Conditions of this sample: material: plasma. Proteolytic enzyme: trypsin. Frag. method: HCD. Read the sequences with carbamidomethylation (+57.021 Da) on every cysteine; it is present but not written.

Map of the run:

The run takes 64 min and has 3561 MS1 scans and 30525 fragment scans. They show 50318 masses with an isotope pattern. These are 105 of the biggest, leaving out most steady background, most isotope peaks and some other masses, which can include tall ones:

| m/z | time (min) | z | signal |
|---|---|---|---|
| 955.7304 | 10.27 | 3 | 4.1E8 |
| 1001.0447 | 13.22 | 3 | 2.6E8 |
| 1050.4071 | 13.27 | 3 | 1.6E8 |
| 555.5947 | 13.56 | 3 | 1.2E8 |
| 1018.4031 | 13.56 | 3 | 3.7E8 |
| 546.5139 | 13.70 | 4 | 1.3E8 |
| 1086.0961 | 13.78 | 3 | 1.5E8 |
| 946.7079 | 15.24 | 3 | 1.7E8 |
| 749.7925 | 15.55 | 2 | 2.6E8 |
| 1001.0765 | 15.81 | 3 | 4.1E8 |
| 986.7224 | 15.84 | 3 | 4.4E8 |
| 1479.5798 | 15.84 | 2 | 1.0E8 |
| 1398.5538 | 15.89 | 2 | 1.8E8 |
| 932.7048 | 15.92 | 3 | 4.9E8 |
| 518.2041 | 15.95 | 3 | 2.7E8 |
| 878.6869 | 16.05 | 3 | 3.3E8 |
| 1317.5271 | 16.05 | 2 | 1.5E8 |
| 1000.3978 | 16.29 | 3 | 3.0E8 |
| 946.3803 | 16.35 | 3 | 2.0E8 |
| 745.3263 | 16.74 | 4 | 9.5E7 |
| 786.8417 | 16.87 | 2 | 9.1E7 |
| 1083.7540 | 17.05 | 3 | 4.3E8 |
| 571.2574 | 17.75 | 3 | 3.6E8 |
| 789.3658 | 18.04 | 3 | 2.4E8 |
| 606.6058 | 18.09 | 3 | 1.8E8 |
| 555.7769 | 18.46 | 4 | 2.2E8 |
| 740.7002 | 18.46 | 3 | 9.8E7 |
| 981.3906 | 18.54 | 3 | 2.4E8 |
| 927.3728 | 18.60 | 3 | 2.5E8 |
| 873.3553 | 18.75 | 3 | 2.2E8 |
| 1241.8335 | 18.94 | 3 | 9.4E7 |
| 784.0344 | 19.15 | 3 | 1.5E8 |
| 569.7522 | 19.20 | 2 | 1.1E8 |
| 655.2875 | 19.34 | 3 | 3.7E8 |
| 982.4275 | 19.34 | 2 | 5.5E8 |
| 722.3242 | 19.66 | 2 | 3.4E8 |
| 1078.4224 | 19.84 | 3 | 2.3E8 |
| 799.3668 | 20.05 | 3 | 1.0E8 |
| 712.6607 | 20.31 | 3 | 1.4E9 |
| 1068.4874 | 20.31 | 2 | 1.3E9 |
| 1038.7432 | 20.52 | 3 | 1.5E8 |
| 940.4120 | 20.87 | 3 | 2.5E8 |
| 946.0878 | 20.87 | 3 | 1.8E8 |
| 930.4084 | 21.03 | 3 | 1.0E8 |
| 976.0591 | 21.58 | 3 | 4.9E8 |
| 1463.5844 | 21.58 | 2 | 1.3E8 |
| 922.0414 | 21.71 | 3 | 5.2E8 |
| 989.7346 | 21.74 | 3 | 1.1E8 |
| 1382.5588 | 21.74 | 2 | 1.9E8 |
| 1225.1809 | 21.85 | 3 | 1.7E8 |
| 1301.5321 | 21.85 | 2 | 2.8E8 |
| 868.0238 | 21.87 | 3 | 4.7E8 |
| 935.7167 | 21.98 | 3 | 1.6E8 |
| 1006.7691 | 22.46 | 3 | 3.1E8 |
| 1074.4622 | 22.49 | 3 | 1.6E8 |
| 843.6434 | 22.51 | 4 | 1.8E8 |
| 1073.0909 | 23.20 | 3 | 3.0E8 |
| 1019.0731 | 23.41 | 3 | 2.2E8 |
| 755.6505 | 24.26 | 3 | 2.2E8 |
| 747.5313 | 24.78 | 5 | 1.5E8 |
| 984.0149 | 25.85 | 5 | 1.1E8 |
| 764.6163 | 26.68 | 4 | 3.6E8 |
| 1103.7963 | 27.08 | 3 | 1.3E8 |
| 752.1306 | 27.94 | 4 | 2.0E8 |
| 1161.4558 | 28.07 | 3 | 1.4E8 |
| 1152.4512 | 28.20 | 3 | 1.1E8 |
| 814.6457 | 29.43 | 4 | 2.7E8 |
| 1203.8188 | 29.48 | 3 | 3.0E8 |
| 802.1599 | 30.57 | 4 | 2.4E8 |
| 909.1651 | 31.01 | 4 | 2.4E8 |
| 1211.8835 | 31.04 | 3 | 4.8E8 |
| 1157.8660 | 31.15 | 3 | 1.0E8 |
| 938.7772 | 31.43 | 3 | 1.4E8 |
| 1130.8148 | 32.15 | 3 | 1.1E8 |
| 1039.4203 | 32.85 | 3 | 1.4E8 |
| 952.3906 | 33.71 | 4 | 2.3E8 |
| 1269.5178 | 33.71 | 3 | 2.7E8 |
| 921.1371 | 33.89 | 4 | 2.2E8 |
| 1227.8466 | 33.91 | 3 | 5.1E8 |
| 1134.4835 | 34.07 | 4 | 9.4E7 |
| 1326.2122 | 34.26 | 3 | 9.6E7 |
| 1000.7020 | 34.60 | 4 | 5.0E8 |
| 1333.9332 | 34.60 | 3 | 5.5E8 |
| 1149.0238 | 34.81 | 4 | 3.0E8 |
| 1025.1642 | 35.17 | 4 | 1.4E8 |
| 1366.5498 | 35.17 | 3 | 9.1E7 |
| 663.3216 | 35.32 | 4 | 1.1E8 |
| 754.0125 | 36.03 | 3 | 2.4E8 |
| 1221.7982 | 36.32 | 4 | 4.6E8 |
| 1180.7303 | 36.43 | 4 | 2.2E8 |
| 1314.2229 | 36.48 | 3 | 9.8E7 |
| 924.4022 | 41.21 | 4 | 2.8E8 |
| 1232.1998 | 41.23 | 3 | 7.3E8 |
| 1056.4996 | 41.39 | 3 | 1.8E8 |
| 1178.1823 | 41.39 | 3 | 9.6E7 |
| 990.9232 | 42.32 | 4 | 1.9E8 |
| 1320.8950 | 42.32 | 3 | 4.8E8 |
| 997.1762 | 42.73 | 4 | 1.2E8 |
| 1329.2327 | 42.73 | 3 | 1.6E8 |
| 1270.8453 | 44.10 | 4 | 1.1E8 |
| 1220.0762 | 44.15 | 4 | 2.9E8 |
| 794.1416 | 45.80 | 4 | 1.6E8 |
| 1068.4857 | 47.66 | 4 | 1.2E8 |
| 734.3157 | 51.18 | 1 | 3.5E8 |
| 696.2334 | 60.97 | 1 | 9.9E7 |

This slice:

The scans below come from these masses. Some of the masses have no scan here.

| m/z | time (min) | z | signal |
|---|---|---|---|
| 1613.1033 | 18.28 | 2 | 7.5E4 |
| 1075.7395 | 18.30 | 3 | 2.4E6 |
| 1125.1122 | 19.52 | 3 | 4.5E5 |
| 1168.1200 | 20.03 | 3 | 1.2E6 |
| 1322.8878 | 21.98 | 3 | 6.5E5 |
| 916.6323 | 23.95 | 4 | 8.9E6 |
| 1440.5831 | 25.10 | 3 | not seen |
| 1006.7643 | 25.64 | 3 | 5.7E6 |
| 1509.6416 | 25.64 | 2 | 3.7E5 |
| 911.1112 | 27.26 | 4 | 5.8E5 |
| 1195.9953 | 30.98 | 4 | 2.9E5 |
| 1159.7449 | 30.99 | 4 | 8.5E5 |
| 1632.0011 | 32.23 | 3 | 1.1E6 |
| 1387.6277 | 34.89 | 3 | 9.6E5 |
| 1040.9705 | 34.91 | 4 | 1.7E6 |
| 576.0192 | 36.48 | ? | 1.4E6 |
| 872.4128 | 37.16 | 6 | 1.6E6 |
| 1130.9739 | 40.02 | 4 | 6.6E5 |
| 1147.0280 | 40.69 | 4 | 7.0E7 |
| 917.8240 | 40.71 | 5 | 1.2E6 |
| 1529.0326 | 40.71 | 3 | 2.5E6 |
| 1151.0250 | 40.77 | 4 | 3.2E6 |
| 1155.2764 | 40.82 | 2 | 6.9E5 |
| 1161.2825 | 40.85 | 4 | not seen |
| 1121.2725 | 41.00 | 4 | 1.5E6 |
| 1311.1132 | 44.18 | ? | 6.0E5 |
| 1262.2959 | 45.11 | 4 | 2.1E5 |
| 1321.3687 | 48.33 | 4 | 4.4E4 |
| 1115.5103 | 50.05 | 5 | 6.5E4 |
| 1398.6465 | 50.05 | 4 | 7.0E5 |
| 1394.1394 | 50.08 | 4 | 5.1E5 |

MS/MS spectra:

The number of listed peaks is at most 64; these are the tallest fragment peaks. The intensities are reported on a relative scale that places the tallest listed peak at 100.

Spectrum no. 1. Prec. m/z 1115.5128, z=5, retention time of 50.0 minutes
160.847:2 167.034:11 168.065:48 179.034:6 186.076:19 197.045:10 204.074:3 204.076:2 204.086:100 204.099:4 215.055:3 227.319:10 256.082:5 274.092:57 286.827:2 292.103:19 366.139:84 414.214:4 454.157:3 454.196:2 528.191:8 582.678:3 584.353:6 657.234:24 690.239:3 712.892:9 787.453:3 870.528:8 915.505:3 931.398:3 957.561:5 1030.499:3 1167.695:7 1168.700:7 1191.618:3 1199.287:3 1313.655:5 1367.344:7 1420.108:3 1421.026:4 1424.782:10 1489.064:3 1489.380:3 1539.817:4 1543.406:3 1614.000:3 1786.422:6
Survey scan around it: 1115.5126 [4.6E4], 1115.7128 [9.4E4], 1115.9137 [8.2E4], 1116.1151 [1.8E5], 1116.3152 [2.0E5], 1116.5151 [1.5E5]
Ions assigned:
870.528 y8
957.561 y9 +S
1167.695 y11 +PL
584.353 y11^2
1424.782 y13 +PC
712.892 y13^2
1539.817 y14 +D
414.214 b3 +LYH
787.453 b6 +FLL
915.505 b8 +GA
168.065 HexNAc-2H2O oxonium
186.076 HexNAc-H2O oxonium
204.086 HexNAc oxonium
274.092 NeuAc-H2O oxonium
292.103 NeuAc oxonium
366.139 HexHexNAc oxonium
528.191 Hex2HexNAc oxonium
657.234 HexHexNAcNeuAc oxonium
1421.026 Y5^3
1786.422 Y1^2
1168.700 y11 iso1
Putative peptide: LYHFLLGAWSLN[Glycan:HexNAc4Hex5NeuAc2]ATELDPCPLSPELLGLTK
Confidence: 90%

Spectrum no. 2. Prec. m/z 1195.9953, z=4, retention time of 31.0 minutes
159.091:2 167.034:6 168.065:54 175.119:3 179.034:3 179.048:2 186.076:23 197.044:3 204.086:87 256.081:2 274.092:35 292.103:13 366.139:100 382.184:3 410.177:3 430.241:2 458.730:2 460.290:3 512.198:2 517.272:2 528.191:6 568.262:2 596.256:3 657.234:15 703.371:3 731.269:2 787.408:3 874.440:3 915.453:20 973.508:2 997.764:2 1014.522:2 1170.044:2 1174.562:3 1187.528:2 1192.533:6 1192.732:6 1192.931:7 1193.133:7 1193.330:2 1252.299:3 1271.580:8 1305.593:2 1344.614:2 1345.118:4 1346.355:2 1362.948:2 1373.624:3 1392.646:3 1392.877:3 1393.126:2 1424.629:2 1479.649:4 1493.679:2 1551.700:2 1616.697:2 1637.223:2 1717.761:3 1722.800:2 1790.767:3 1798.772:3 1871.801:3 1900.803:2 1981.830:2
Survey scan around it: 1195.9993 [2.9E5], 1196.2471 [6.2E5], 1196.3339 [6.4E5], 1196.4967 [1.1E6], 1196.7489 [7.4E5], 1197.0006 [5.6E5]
Ions assigned:
175.119 y1 +R
460.290 y4 +TAI
703.371 y6 +QD
915.453 y8 +PD
1014.522 y9 +V
1174.562 y10 +C
1305.593 y11 +M
1392.646 y12 +S
1479.649 y13 +S
1424.629 b13
168.065 HexNAc-2H2O oxonium
186.076 HexNAc-H2O oxonium
204.086 HexNAc oxonium
366.139 HexHexNAc oxonium
512.198 HexHexNAcFuc oxonium
528.191 Hex2HexNAc oxonium
1170.044 Y0^2
1271.580 Y1^2
1344.614 Y1+Fuc^2
1345.118 Y1+Fuc^2 iso1
Putative peptide: GLTFQQNASSMCVPDQDTAIR, glycosylated (about 2442 Da of glycan, composition uncertain)
Confidence: 90%

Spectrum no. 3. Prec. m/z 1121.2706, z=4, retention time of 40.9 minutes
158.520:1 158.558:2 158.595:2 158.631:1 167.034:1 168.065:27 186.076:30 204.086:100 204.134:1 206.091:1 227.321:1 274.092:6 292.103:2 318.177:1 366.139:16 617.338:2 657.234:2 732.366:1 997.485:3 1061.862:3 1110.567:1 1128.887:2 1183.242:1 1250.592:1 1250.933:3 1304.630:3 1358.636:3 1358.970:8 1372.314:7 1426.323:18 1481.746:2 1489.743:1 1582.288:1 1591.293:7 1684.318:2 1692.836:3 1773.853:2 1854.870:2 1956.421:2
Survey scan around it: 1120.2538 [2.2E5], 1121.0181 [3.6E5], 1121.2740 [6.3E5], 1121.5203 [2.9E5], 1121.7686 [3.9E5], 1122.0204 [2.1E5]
Ions assigned:
204.134 y2 +GK
318.177 y3 +N
617.338 y5 +WL
732.366 y6 +D
997.485 y8 +HQ
1110.567 y9 +L
168.065 HexNAc-2H2O oxonium
186.076 HexNAc-H2O oxonium
204.086 HexNAc oxonium
366.139 HexHexNAc oxonium
1128.887 Y2^3
1489.743 Y0^2
1591.293 Y1^2
1692.836 Y2^2
1773.853 Y3^2
1854.870 Y4^2
Putative peptide: EEQYNSTYRVVSVLTVLHQDWLNGK with an N-glycan of about 1502 Da, composition not settled, taking the precursor as the M+2 isotope peak
Confidence: 90%

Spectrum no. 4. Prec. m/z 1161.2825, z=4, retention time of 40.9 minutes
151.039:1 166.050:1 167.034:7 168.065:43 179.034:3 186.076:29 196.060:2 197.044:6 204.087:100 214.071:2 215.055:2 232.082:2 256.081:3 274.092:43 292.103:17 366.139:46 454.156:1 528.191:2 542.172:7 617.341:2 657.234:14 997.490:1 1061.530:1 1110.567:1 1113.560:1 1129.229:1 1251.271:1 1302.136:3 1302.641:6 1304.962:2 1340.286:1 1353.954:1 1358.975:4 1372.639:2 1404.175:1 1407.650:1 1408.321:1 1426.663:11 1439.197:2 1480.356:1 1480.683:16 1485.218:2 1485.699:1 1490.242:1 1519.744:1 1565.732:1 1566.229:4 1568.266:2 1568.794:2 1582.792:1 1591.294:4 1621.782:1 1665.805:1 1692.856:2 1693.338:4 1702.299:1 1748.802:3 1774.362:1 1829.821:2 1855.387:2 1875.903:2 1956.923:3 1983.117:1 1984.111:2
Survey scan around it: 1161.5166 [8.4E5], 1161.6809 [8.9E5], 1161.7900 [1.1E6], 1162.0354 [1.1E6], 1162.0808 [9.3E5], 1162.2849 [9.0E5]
Ions assigned: none
Putative peptide: no peptide assigned

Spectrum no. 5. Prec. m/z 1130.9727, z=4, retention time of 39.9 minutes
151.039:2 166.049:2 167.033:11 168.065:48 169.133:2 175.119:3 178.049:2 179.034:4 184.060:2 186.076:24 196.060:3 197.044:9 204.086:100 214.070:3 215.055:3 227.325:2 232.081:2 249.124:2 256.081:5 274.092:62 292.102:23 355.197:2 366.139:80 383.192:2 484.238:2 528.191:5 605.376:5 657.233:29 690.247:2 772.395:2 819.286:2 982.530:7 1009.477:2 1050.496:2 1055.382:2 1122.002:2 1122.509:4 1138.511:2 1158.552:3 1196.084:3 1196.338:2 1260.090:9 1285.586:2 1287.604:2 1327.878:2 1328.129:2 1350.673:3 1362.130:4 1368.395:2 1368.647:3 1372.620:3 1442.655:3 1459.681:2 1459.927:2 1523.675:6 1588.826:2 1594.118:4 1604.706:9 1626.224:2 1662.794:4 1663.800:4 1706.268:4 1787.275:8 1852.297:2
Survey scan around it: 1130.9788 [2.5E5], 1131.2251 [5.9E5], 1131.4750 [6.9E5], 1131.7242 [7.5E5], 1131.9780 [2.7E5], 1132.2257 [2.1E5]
Ions assigned:
175.119 y1 +R
605.376 y5
1009.477 y8 +CED
1138.511 y9 +E
1285.586 y10 +F
1372.620 y11 +S
168.065 HexNAc-2H2O oxonium
186.076 HexNAc-H2O oxonium
204.086 HexNAc oxonium
274.092 NeuAc-H2O oxonium
292.102 NeuAc oxonium
366.139 HexHexNAc oxonium
528.191 Hex2HexNAc oxonium
657.233 HexHexNAcNeuAc oxonium
1158.552 Y0^2
1260.090 Y1^2
1442.655 Y3^2
1523.675 Y4^2
1604.706 Y5^2
Putative peptide: LGSYPVGGN[Glycan:HexNAc4Hex5NeuAc2]VSFECEDGFILR
Confidence: 90%

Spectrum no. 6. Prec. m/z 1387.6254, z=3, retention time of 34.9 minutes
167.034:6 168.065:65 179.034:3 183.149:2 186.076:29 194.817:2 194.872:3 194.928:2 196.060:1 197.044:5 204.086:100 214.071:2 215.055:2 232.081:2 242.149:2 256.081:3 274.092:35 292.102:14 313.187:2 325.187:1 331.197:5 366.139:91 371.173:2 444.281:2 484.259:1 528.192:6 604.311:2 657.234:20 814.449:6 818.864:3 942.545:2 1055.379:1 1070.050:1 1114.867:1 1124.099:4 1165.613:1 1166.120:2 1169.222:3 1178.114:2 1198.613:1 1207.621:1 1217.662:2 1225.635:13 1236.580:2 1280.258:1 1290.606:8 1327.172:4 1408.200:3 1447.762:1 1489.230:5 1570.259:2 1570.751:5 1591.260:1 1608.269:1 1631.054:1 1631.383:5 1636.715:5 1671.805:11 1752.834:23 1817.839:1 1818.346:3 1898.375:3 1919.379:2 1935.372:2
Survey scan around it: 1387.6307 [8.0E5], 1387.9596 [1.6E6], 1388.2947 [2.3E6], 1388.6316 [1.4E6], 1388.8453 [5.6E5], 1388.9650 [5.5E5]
Ions assigned:
331.197 y3 +PSK
444.281 y4 +L
604.311 y5 +C
814.449 y7 +PI
942.545 y8 +K
1217.662 y10 +FQ
1447.762 y12 +TE
242.149 b2 +LQ
313.187 b3 +A
168.065 HexNAc-2H2O oxonium
186.076 HexNAc-H2O oxonium
204.086 HexNAc oxonium
274.092 NeuAc-H2O oxonium
292.102 NeuAc oxonium
366.139 HexHexNAc oxonium
528.192 Hex2HexNAc oxonium
657.234 HexHexNAcNeuAc oxonium
1124.099 Y0^2
1225.635 Y1^2
1327.172 Y2^2
1408.200 Y3^2
1489.230 Y4^2
1570.259 Y5^2
325.187 int PLN
371.173 int PIC
484.259 int PICL
1570.751 Y5^2 iso1
Putative peptide: LQAPLN[Glycan:HexNAc4Hex5NeuAc1]YTEFQKPICLPSK
Confidence: 90%

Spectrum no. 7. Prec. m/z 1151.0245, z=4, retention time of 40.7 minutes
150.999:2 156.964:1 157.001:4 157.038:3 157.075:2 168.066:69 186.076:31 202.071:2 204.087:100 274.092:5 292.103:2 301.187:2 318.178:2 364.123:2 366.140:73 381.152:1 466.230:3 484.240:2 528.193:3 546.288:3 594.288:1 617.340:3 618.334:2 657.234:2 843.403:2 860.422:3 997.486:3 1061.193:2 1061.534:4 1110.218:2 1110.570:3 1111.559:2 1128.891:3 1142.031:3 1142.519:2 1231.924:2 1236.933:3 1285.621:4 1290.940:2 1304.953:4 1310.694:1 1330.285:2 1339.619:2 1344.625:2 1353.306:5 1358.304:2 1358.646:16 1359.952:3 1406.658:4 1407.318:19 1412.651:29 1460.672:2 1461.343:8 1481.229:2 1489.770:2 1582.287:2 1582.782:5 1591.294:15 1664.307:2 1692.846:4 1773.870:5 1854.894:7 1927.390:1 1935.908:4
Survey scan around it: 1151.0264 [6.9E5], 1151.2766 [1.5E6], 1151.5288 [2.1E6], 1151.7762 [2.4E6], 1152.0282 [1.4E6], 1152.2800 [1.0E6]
Ions assigned:
318.178 y3 +NGK
617.340 y5 +WL
860.422 y7 +QD
997.486 y8 +H
1110.570 y9 +L
1310.694 y11 +TV
843.403 y7-17
168.066 HexNAc-2H2O oxonium
186.076 HexNAc-H2O oxonium
204.087 HexNAc oxonium
366.140 HexHexNAc oxonium
528.193 Hex2HexNAc oxonium
1061.193 Y1^3
1128.891 Y2^3
1236.933 Y4^3
1290.940 Y5^3
1489.770 Y0^2
1591.294 Y1^2
1692.846 Y2^2
1773.870 Y3^2
1854.894 Y4^2
1935.908 Y5^2
381.152 int HQD
1061.534 Y1^3 iso1
Putative peptide: EEQYNSTYRVVSVLTVLHQDWLNGK plus an N-glycan near 1623 Da; its composition is open
Confidence: 90%

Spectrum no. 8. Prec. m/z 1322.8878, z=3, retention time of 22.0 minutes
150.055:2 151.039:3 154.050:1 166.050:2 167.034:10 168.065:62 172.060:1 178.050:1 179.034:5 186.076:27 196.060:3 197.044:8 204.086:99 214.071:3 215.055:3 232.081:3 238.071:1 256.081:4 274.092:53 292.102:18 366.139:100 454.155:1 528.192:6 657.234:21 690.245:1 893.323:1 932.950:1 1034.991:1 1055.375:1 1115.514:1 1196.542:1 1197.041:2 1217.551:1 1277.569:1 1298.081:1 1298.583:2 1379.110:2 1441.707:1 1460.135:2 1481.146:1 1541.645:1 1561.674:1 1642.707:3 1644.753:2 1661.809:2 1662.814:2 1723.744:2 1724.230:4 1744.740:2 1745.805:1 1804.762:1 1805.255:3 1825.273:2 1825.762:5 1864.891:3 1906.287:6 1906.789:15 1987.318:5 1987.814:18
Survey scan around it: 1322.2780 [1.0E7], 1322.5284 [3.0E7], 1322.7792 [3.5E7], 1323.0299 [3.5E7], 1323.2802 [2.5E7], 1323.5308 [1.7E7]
Ions assigned: none
Putative peptide: not identified

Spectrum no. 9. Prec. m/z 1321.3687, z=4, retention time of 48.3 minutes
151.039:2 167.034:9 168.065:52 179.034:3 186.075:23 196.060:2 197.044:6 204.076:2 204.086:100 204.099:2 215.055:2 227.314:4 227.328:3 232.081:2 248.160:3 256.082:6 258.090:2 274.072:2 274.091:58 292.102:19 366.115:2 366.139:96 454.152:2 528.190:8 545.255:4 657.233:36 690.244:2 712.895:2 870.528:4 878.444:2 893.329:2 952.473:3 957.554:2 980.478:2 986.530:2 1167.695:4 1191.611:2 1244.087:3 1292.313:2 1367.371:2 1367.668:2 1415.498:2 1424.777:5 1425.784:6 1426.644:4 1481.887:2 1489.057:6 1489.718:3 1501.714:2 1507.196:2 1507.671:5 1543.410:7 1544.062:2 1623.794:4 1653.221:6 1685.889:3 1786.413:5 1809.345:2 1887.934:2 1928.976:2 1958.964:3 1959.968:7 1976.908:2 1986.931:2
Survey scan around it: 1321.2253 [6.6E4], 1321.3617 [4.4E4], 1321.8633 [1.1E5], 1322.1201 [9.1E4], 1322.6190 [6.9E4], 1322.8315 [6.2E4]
Ions assigned: none
Putative peptide: not identified

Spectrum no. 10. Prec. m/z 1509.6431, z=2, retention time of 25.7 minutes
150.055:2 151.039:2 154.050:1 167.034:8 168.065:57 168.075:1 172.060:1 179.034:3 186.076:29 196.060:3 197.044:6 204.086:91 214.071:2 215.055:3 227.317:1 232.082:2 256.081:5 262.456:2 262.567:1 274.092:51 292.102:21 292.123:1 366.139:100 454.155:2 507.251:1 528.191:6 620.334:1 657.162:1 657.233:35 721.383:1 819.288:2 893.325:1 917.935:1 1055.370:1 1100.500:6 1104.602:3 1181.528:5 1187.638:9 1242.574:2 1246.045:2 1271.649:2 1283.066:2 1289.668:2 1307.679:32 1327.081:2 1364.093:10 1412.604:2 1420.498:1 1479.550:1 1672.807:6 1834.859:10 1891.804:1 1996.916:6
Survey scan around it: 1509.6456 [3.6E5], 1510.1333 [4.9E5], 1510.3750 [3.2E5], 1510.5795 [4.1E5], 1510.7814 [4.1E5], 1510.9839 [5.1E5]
Ions assigned:
507.251 y5
620.334 y6 +L
721.383 y7 +T
168.065 HexNAc-2H2O oxonium
186.076 HexNAc-H2O oxonium
204.086 HexNAc oxonium
274.092 NeuAc-H2O oxonium
292.102 NeuAc oxonium
366.139 HexHexNAc oxonium
528.191 Hex2HexNAc oxonium
657.233 HexHexNAcNeuAc oxonium
917.935 Y4^2
1104.602 Y0
1307.679 Y1
1672.807 Y3
1834.859 Y4
1996.916 Y5
Putative peptide: GLN[Glycan:HexNAc4Hex5NeuAc1]VTLSSTGR
Confidence: 90%

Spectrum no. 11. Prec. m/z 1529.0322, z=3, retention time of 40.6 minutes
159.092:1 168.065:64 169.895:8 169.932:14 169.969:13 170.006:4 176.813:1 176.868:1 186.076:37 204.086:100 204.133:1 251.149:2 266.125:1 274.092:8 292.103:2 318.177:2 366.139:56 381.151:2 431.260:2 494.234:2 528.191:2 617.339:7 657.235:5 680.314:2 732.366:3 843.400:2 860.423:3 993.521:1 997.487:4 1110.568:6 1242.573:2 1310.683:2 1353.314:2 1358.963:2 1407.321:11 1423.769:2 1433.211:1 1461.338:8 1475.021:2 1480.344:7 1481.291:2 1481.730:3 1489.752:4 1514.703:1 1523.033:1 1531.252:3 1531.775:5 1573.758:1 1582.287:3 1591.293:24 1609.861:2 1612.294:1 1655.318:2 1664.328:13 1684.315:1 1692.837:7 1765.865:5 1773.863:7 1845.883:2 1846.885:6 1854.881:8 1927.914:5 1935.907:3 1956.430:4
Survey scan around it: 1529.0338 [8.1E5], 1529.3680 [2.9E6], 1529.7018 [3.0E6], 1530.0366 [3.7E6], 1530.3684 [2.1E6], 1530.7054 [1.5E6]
Ions assigned:
204.133 y2 +GK
318.177 y3 +N
431.260 y4 +L
617.339 y5 +W
732.366 y6 +D
860.423 y7 +Q
997.487 y8 +H
1110.568 y9 +L
1310.683 y11 +TV
1423.769 y12 +L
1609.861 y14 +SV
843.400 y7-17
168.065 HexNAc-2H2O oxonium
186.076 HexNAc-H2O oxonium
204.086 HexNAc oxonium
366.139 HexHexNAc oxonium
528.191 Hex2HexNAc oxonium
1489.752 Y0^2
1591.293 Y1^2
1664.328 Y1+Fuc^2
1692.837 Y2^2
1765.865 Y2+Fuc^2
1773.863 Y3^2
1854.881 Y4^2
1935.907 Y5^2
251.149 int LH
266.125 int HQ
381.151 int HQD
494.234 int LHQD
159.092 immonium W
Putative peptide: EEQYN[Glycan:HexNAc4Hex4Fuc1]STYRVVSVLTVLHQDWLNGK
Confidence: 90%

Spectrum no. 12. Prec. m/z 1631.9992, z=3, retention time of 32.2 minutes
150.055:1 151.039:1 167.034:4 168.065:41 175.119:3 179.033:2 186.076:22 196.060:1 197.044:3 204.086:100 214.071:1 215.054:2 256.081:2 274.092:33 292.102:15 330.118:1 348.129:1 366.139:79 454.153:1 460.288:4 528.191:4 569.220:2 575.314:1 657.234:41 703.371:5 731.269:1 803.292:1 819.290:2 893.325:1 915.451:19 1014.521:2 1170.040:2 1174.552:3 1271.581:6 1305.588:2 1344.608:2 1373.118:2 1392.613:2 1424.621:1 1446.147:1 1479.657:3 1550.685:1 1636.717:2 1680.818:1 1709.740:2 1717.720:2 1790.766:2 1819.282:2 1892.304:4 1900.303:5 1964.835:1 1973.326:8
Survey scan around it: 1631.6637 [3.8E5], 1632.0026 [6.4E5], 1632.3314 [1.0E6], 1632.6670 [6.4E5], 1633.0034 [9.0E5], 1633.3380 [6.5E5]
Ions assigned:
175.119 y1 +R
460.288 y4 +TAI
575.314 y5 +D
703.371 y6 +Q
915.451 y8 +PD
1014.521 y9 +V
1174.552 y10 +C
1305.588 y11 +M
1392.613 y12 +S
1479.657 y13 +S
1550.685 y14 +A
1424.621 b13
1636.717 b15 +PD
168.065 HexNAc-2H2O oxonium
186.076 HexNAc-H2O oxonium
204.086 HexNAc oxonium
274.092 NeuAc-H2O oxonium
292.102 NeuAc oxonium
366.139 HexHexNAc oxonium
528.191 Hex2HexNAc oxonium
657.234 HexHexNAcNeuAc oxonium
1170.040 Y0^2
1271.581 Y1^2
1344.608 Y1+Fuc^2
1373.118 Y2^2
1446.147 Y2+Fuc^2
Putative peptide: GLTFQQN[Glycan:HexNAc5Hex5Fuc1NeuAc2]ASSMCVPDQDTAIR with an M+1 precursor
Confidence: 90%

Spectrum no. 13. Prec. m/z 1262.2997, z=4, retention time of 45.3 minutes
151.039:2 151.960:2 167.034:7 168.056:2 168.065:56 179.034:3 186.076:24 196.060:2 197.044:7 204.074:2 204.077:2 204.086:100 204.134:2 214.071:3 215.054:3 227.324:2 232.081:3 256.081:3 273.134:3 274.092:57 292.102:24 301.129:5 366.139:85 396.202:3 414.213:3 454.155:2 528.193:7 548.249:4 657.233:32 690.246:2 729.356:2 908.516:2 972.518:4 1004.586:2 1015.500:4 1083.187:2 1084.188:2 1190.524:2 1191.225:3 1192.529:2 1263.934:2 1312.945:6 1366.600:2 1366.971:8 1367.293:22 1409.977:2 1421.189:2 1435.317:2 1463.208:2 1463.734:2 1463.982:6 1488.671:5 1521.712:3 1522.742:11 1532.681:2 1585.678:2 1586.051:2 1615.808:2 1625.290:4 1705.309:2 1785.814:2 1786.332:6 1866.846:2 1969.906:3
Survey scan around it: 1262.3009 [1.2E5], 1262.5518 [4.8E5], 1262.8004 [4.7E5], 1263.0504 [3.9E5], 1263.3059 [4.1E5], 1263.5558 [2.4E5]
Ions assigned:
204.134 y2 +GK
1004.586 y9
301.129 b2 +HY
414.213 b3 +L
273.134 b4^2 +M
1190.524 b10
396.202 b3-18
168.065 HexNAc-2H2O oxonium
186.076 HexNAc-H2O oxonium
204.086 HexNAc oxonium
274.092 NeuAc-H2O oxonium
292.102 NeuAc oxonium
366.139 HexHexNAc oxonium
528.193 Hex2HexNAc oxonium
657.233 HexHexNAcNeuAc oxonium
1015.500 Y1^3
1083.187 Y2^3
1191.225 Y4^3
1421.189 Y0^2
1522.742 Y1^2
1705.309 Y3^2
1786.332 Y4^2
Putative peptide: HYLMWGLSSDFWGEKPN[Glycan:HexNAc4Hex5NeuAc2]LSYIIGK
Confidence: 90%

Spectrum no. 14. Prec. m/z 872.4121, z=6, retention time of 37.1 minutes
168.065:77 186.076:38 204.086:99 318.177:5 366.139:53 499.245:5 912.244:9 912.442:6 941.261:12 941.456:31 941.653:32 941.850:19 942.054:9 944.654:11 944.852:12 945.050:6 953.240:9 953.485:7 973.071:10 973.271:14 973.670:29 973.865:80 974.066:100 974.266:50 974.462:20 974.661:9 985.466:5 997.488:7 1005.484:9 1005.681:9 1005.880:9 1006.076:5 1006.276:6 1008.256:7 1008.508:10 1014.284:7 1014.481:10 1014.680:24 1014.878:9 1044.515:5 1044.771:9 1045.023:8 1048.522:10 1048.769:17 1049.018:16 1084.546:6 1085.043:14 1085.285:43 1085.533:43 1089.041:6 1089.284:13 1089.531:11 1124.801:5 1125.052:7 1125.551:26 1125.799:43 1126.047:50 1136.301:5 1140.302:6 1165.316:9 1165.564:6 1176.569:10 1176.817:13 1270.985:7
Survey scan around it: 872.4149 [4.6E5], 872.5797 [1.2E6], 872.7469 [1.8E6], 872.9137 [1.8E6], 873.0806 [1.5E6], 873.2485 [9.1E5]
Ions assigned: none
Putative peptide: no peptide assigned

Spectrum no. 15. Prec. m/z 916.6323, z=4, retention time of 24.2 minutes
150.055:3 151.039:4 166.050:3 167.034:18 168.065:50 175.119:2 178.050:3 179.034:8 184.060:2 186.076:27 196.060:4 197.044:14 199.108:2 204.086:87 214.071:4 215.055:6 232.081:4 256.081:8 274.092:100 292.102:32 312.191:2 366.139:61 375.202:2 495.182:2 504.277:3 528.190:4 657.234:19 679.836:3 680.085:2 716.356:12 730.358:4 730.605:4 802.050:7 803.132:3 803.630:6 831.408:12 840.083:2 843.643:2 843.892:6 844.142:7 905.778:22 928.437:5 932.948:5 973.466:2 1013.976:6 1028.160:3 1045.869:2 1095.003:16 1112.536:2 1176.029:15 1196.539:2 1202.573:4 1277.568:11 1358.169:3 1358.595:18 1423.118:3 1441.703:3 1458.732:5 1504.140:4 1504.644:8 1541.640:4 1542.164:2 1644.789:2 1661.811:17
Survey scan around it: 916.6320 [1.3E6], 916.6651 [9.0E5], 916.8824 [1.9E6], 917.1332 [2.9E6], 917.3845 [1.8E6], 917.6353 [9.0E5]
Ions assigned: none
Putative peptide: unidentified

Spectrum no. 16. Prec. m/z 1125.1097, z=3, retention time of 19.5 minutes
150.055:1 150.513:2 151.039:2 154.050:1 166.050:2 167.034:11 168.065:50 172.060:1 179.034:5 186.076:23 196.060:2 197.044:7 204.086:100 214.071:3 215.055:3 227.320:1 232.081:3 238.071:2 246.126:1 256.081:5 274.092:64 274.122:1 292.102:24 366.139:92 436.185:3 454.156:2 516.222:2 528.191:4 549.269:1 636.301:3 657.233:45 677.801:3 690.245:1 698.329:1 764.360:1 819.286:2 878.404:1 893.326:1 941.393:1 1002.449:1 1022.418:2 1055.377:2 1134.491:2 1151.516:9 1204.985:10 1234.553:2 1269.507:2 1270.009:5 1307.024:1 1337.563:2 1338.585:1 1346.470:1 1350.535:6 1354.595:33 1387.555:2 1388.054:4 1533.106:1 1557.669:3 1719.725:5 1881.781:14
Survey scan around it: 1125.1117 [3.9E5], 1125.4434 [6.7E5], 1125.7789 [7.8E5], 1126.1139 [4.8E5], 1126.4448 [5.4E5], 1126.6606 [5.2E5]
Ions assigned:
436.185 y3 +CEK
549.269 y4 +I
636.301 y5 +S
764.360 y6 +Q
878.404 y7 +N
274.122 b2 +CI
516.222 b4 +NQ
698.329 b6-18
246.126 a2
168.065 HexNAc-2H2O oxonium
186.076 HexNAc-H2O oxonium
204.086 HexNAc oxonium
274.092 NeuAc-H2O oxonium
292.102 NeuAc oxonium
366.139 HexHexNAc oxonium
528.191 Hex2HexNAc oxonium
657.233 HexHexNAcNeuAc oxonium
677.801 Y1^2
941.393 Y4^2
1022.418 Y5^2
1151.516 Y0
1354.595 Y1
1557.669 Y2
1719.725 Y3
1881.781 Y4
Putative peptide: CINQSICEK with an N-glycan of about 2222 Da, composition not settled
Confidence: 90%

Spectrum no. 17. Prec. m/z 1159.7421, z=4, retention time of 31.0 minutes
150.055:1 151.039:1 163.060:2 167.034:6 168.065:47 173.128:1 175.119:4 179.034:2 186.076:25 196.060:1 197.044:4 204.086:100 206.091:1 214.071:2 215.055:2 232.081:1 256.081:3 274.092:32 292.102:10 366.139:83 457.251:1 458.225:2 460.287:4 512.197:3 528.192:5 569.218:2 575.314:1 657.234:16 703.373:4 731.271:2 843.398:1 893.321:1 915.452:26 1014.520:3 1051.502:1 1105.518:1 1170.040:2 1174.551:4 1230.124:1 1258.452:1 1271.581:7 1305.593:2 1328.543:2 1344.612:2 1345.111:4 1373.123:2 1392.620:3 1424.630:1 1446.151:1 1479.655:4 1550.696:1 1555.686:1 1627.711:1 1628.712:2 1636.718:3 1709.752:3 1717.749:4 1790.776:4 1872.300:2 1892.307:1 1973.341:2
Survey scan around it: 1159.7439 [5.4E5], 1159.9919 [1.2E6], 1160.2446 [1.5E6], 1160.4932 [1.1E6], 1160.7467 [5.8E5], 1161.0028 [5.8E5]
Ions assigned:
175.119 y1 +R
460.287 y4 +TAI
575.314 y5 +D
703.373 y6 +Q
915.452 y8 +PD
458.225 y8^2
1014.520 y9 +V
1174.551 y10 +C
1305.593 y11 +M
1392.620 y12 +S
1479.655 y13 +S
1550.696 y14 +A
1424.630 b13
1636.718 b15 +PD
843.398 b8-17
168.065 HexNAc-2H2O oxonium
186.076 HexNAc-H2O oxonium
204.086 HexNAc oxonium
366.139 HexHexNAc oxonium
512.197 HexHexNAcFuc oxonium
528.192 Hex2HexNAc oxonium
1170.040 Y0^2
1271.581 Y1^2
1344.612 Y1+Fuc^2
1373.123 Y2^2
1446.151 Y2+Fuc^2
1345.111 Y1+Fuc^2 iso1
Putative peptide: GLTFQQNASSMCVPDQDTAIR, glycosylated (about 2296 Da of glycan, composition uncertain), taking the precursor as the M+1 isotope peak
Confidence: 90%

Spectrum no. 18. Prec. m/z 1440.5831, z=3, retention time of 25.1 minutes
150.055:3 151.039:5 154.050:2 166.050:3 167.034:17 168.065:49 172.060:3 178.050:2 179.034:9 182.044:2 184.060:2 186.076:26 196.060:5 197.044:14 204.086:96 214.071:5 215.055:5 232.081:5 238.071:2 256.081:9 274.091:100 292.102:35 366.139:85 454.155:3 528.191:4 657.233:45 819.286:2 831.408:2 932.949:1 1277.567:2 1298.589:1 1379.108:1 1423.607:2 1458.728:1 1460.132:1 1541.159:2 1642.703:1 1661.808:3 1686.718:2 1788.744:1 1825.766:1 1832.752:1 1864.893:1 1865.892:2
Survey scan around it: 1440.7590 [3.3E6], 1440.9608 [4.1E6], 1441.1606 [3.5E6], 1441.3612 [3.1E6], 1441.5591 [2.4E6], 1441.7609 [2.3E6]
Ions assigned: none
Putative peptide: unidentified

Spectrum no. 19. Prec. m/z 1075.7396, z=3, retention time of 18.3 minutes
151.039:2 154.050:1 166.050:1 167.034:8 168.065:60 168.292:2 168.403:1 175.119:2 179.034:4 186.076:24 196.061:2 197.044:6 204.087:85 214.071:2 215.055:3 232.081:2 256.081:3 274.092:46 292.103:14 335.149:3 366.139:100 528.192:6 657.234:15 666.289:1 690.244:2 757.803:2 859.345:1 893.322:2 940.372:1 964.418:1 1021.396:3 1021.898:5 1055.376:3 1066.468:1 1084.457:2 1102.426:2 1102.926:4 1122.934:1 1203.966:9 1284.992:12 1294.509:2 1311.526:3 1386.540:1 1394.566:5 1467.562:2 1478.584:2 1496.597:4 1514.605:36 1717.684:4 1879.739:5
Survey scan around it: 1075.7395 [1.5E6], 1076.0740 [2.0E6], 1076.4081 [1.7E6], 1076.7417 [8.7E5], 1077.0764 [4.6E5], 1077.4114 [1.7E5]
Ions assigned:
175.119 y1 +R
335.149 y2 +C
666.289 y5 +TTE
168.065 HexNAc-2H2O oxonium
186.076 HexNAc-H2O oxonium
204.087 HexNAc oxonium
274.092 NeuAc-H2O oxonium
292.103 NeuAc oxonium
366.139 HexHexNAc oxonium
528.192 Hex2HexNAc oxonium
657.234 HexHexNAcNeuAc oxonium
757.803 Y1^2
859.345 Y2^2
940.372 Y3^2
1021.396 Y4^2
1102.426 Y5^2
1311.526 Y0
1514.605 Y1
1717.684 Y2
1879.739 Y3
1021.898 Y4^2 iso1
1102.926 Y5^2 iso1
Putative peptide: EWDN[Glycan:HexNAc4Hex5NeuAc1]TTTECR
Confidence: 90%

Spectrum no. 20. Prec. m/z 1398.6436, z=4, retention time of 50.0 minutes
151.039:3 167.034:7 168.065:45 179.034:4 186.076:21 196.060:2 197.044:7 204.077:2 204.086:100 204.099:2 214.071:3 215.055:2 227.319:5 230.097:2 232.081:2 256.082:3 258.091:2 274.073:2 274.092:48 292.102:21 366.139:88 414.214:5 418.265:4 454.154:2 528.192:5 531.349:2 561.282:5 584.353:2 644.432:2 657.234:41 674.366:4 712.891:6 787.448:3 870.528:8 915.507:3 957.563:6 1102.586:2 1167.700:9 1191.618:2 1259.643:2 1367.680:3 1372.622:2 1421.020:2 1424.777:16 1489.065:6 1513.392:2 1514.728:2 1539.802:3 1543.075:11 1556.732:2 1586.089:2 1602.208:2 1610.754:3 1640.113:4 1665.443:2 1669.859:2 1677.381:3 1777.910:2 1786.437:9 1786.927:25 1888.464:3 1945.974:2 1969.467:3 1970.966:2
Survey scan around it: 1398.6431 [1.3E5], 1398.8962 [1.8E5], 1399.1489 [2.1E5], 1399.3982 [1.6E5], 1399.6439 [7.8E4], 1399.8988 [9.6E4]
Ions assigned:
418.265 y4
531.349 y5 +L
644.432 y6 +L
870.528 y8 +PE
957.563 y9 +S
1167.700 y11 +PL
584.353 y11^2
1424.777 y13 +PC
712.891 y13^2
1539.802 y14 +D
414.214 b3 +LYH
561.282 b4 +F
674.366 b5 +L
787.448 b6 +L
915.507 b8 +GA
168.065 HexNAc-2H2O oxonium
186.076 HexNAc-H2O oxonium
204.086 HexNAc oxonium
366.139 HexHexNAc oxonium
528.192 Hex2HexNAc oxonium
1421.020 Y5^3
1786.437 Y1^2
230.097 int PC-28
258.091 int PC
1786.927 Y1^2 iso1
Putative peptide: LYHFLLGAWSLNATELDPCPLSPELLGLTK, glycosylated (about 2223 Da of glycan, composition uncertain)
Confidence: 90%

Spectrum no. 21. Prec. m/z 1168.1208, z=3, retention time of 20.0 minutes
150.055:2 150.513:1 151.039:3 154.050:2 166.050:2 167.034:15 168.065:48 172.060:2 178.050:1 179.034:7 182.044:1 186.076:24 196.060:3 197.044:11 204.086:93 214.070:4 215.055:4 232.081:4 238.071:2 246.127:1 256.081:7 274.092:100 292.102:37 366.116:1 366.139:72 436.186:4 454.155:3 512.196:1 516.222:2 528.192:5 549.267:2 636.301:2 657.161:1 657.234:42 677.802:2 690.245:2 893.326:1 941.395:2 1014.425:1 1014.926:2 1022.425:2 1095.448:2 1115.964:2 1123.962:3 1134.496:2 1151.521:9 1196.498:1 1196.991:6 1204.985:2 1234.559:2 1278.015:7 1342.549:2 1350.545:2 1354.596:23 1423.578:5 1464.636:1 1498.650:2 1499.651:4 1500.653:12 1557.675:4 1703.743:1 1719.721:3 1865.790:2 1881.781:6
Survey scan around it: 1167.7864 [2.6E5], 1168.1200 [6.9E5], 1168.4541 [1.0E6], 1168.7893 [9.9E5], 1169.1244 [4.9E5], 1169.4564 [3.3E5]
Ions assigned:
436.186 y3 +CEK
549.267 y4 +I
636.301 y5 +S
516.222 b4
246.127 a2
168.065 HexNAc-2H2O oxonium
186.076 HexNAc-H2O oxonium
204.086 HexNAc oxonium
274.092 NeuAc-H2O oxonium
292.102 NeuAc oxonium
366.139 HexHexNAc oxonium
512.196 HexHexNAcFuc oxonium
528.192 Hex2HexNAc oxonium
657.234 HexHexNAcNeuAc oxonium
677.802 Y1^2
941.395 Y4^2
1022.425 Y5^2
1151.521 Y0
1354.596 Y1
1500.653 Y1+Fuc
1557.675 Y2
1703.743 Y2+Fuc
1719.721 Y3
1881.781 Y4
Putative peptide: CIN[Glycan:HexNAc4Hex5Fuc1NeuAc2]QSICEK
Confidence: 90%

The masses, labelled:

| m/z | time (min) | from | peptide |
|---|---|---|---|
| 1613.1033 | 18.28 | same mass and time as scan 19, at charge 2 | EWDN[Glycan:HexNAc4Hex5NeuAc1]TTTECR |
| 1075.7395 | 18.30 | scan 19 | EWDN[Glycan:HexNAc4Hex5NeuAc1]TTTECR |
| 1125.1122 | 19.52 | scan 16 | CINQSICEK plus an N-glycan near 2222 Da; its composition is open |
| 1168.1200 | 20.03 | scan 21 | CIN[Glycan:HexNAc4Hex5Fuc1NeuAc2]QSICEK |
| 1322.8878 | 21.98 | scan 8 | unassigned |
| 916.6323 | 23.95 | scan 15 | unassigned |
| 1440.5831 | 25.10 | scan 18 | unassigned |
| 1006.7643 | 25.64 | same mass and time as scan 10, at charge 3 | GLN[Glycan:HexNAc4Hex5NeuAc1]VTLSSTGR |
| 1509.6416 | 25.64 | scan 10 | GLN[Glycan:HexNAc4Hex5NeuAc1]VTLSSTGR |
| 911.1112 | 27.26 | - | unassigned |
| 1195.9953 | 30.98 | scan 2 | GLTFQQNASSMCVPDQDTAIR carrying about 2442 Da of N-glycan of unsettled composition |
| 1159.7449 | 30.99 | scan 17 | GLTFQQNASSMCVPDQDTAIR plus an N-glycan near 2296 Da; its composition is open, taking the precursor as the M+1 isotope peak |
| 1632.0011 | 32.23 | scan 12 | GLTFQQN[Glycan:HexNAc5Hex5Fuc1NeuAc2]ASSMCVPDQDTAIR with an M+1 precursor |
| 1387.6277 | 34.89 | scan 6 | LQAPLN[Glycan:HexNAc4Hex5NeuAc1]YTEFQKPICLPSK |
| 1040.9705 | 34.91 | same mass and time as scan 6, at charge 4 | LQAPLN[Glycan:HexNAc4Hex5NeuAc1]YTEFQKPICLPSK |
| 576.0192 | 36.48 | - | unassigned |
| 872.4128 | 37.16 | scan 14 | unassigned |
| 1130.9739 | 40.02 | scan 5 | LGSYPVGGN[Glycan:HexNAc4Hex5NeuAc2]VSFECEDGFILR |
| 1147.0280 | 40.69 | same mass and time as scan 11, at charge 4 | EEQYN[Glycan:HexNAc4Hex4Fuc1]STYRVVSVLTVLHQDWLNGK |
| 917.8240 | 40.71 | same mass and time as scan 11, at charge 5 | EEQYN[Glycan:HexNAc4Hex4Fuc1]STYRVVSVLTVLHQDWLNGK |
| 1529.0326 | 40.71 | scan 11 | EEQYN[Glycan:HexNAc4Hex4Fuc1]STYRVVSVLTVLHQDWLNGK |
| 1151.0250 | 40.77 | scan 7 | EEQYNSTYRVVSVLTVLHQDWLNGK carrying about 1623 Da of N-glycan of unsettled composition |
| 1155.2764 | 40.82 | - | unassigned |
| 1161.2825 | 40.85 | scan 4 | unassigned |
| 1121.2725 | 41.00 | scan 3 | EEQYNSTYRVVSVLTVLHQDWLNGK carrying about 1502 Da of N-glycan of unsettled composition, taking the precursor as the M+2 isotope peak |
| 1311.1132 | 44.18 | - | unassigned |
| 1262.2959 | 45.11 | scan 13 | HYLMWGLSSDFWGEKPN[Glycan:HexNAc4Hex5NeuAc2]LSYIIGK |
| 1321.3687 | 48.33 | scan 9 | unassigned |
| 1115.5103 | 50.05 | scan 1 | LYHFLLGAWSLN[Glycan:HexNAc4Hex5NeuAc2]ATELDPCPLSPELLGLTK |
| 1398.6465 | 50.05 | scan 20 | LYHFLLGAWSLNATELDPCPLSPELLGLTK carrying about 2223 Da of N-glycan of unsettled composition |
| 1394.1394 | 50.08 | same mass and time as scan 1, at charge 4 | LYHFLLGAWSLN[Glycan:HexNAc4Hex5NeuAc2]ATELDPCPLSPELLGLTK |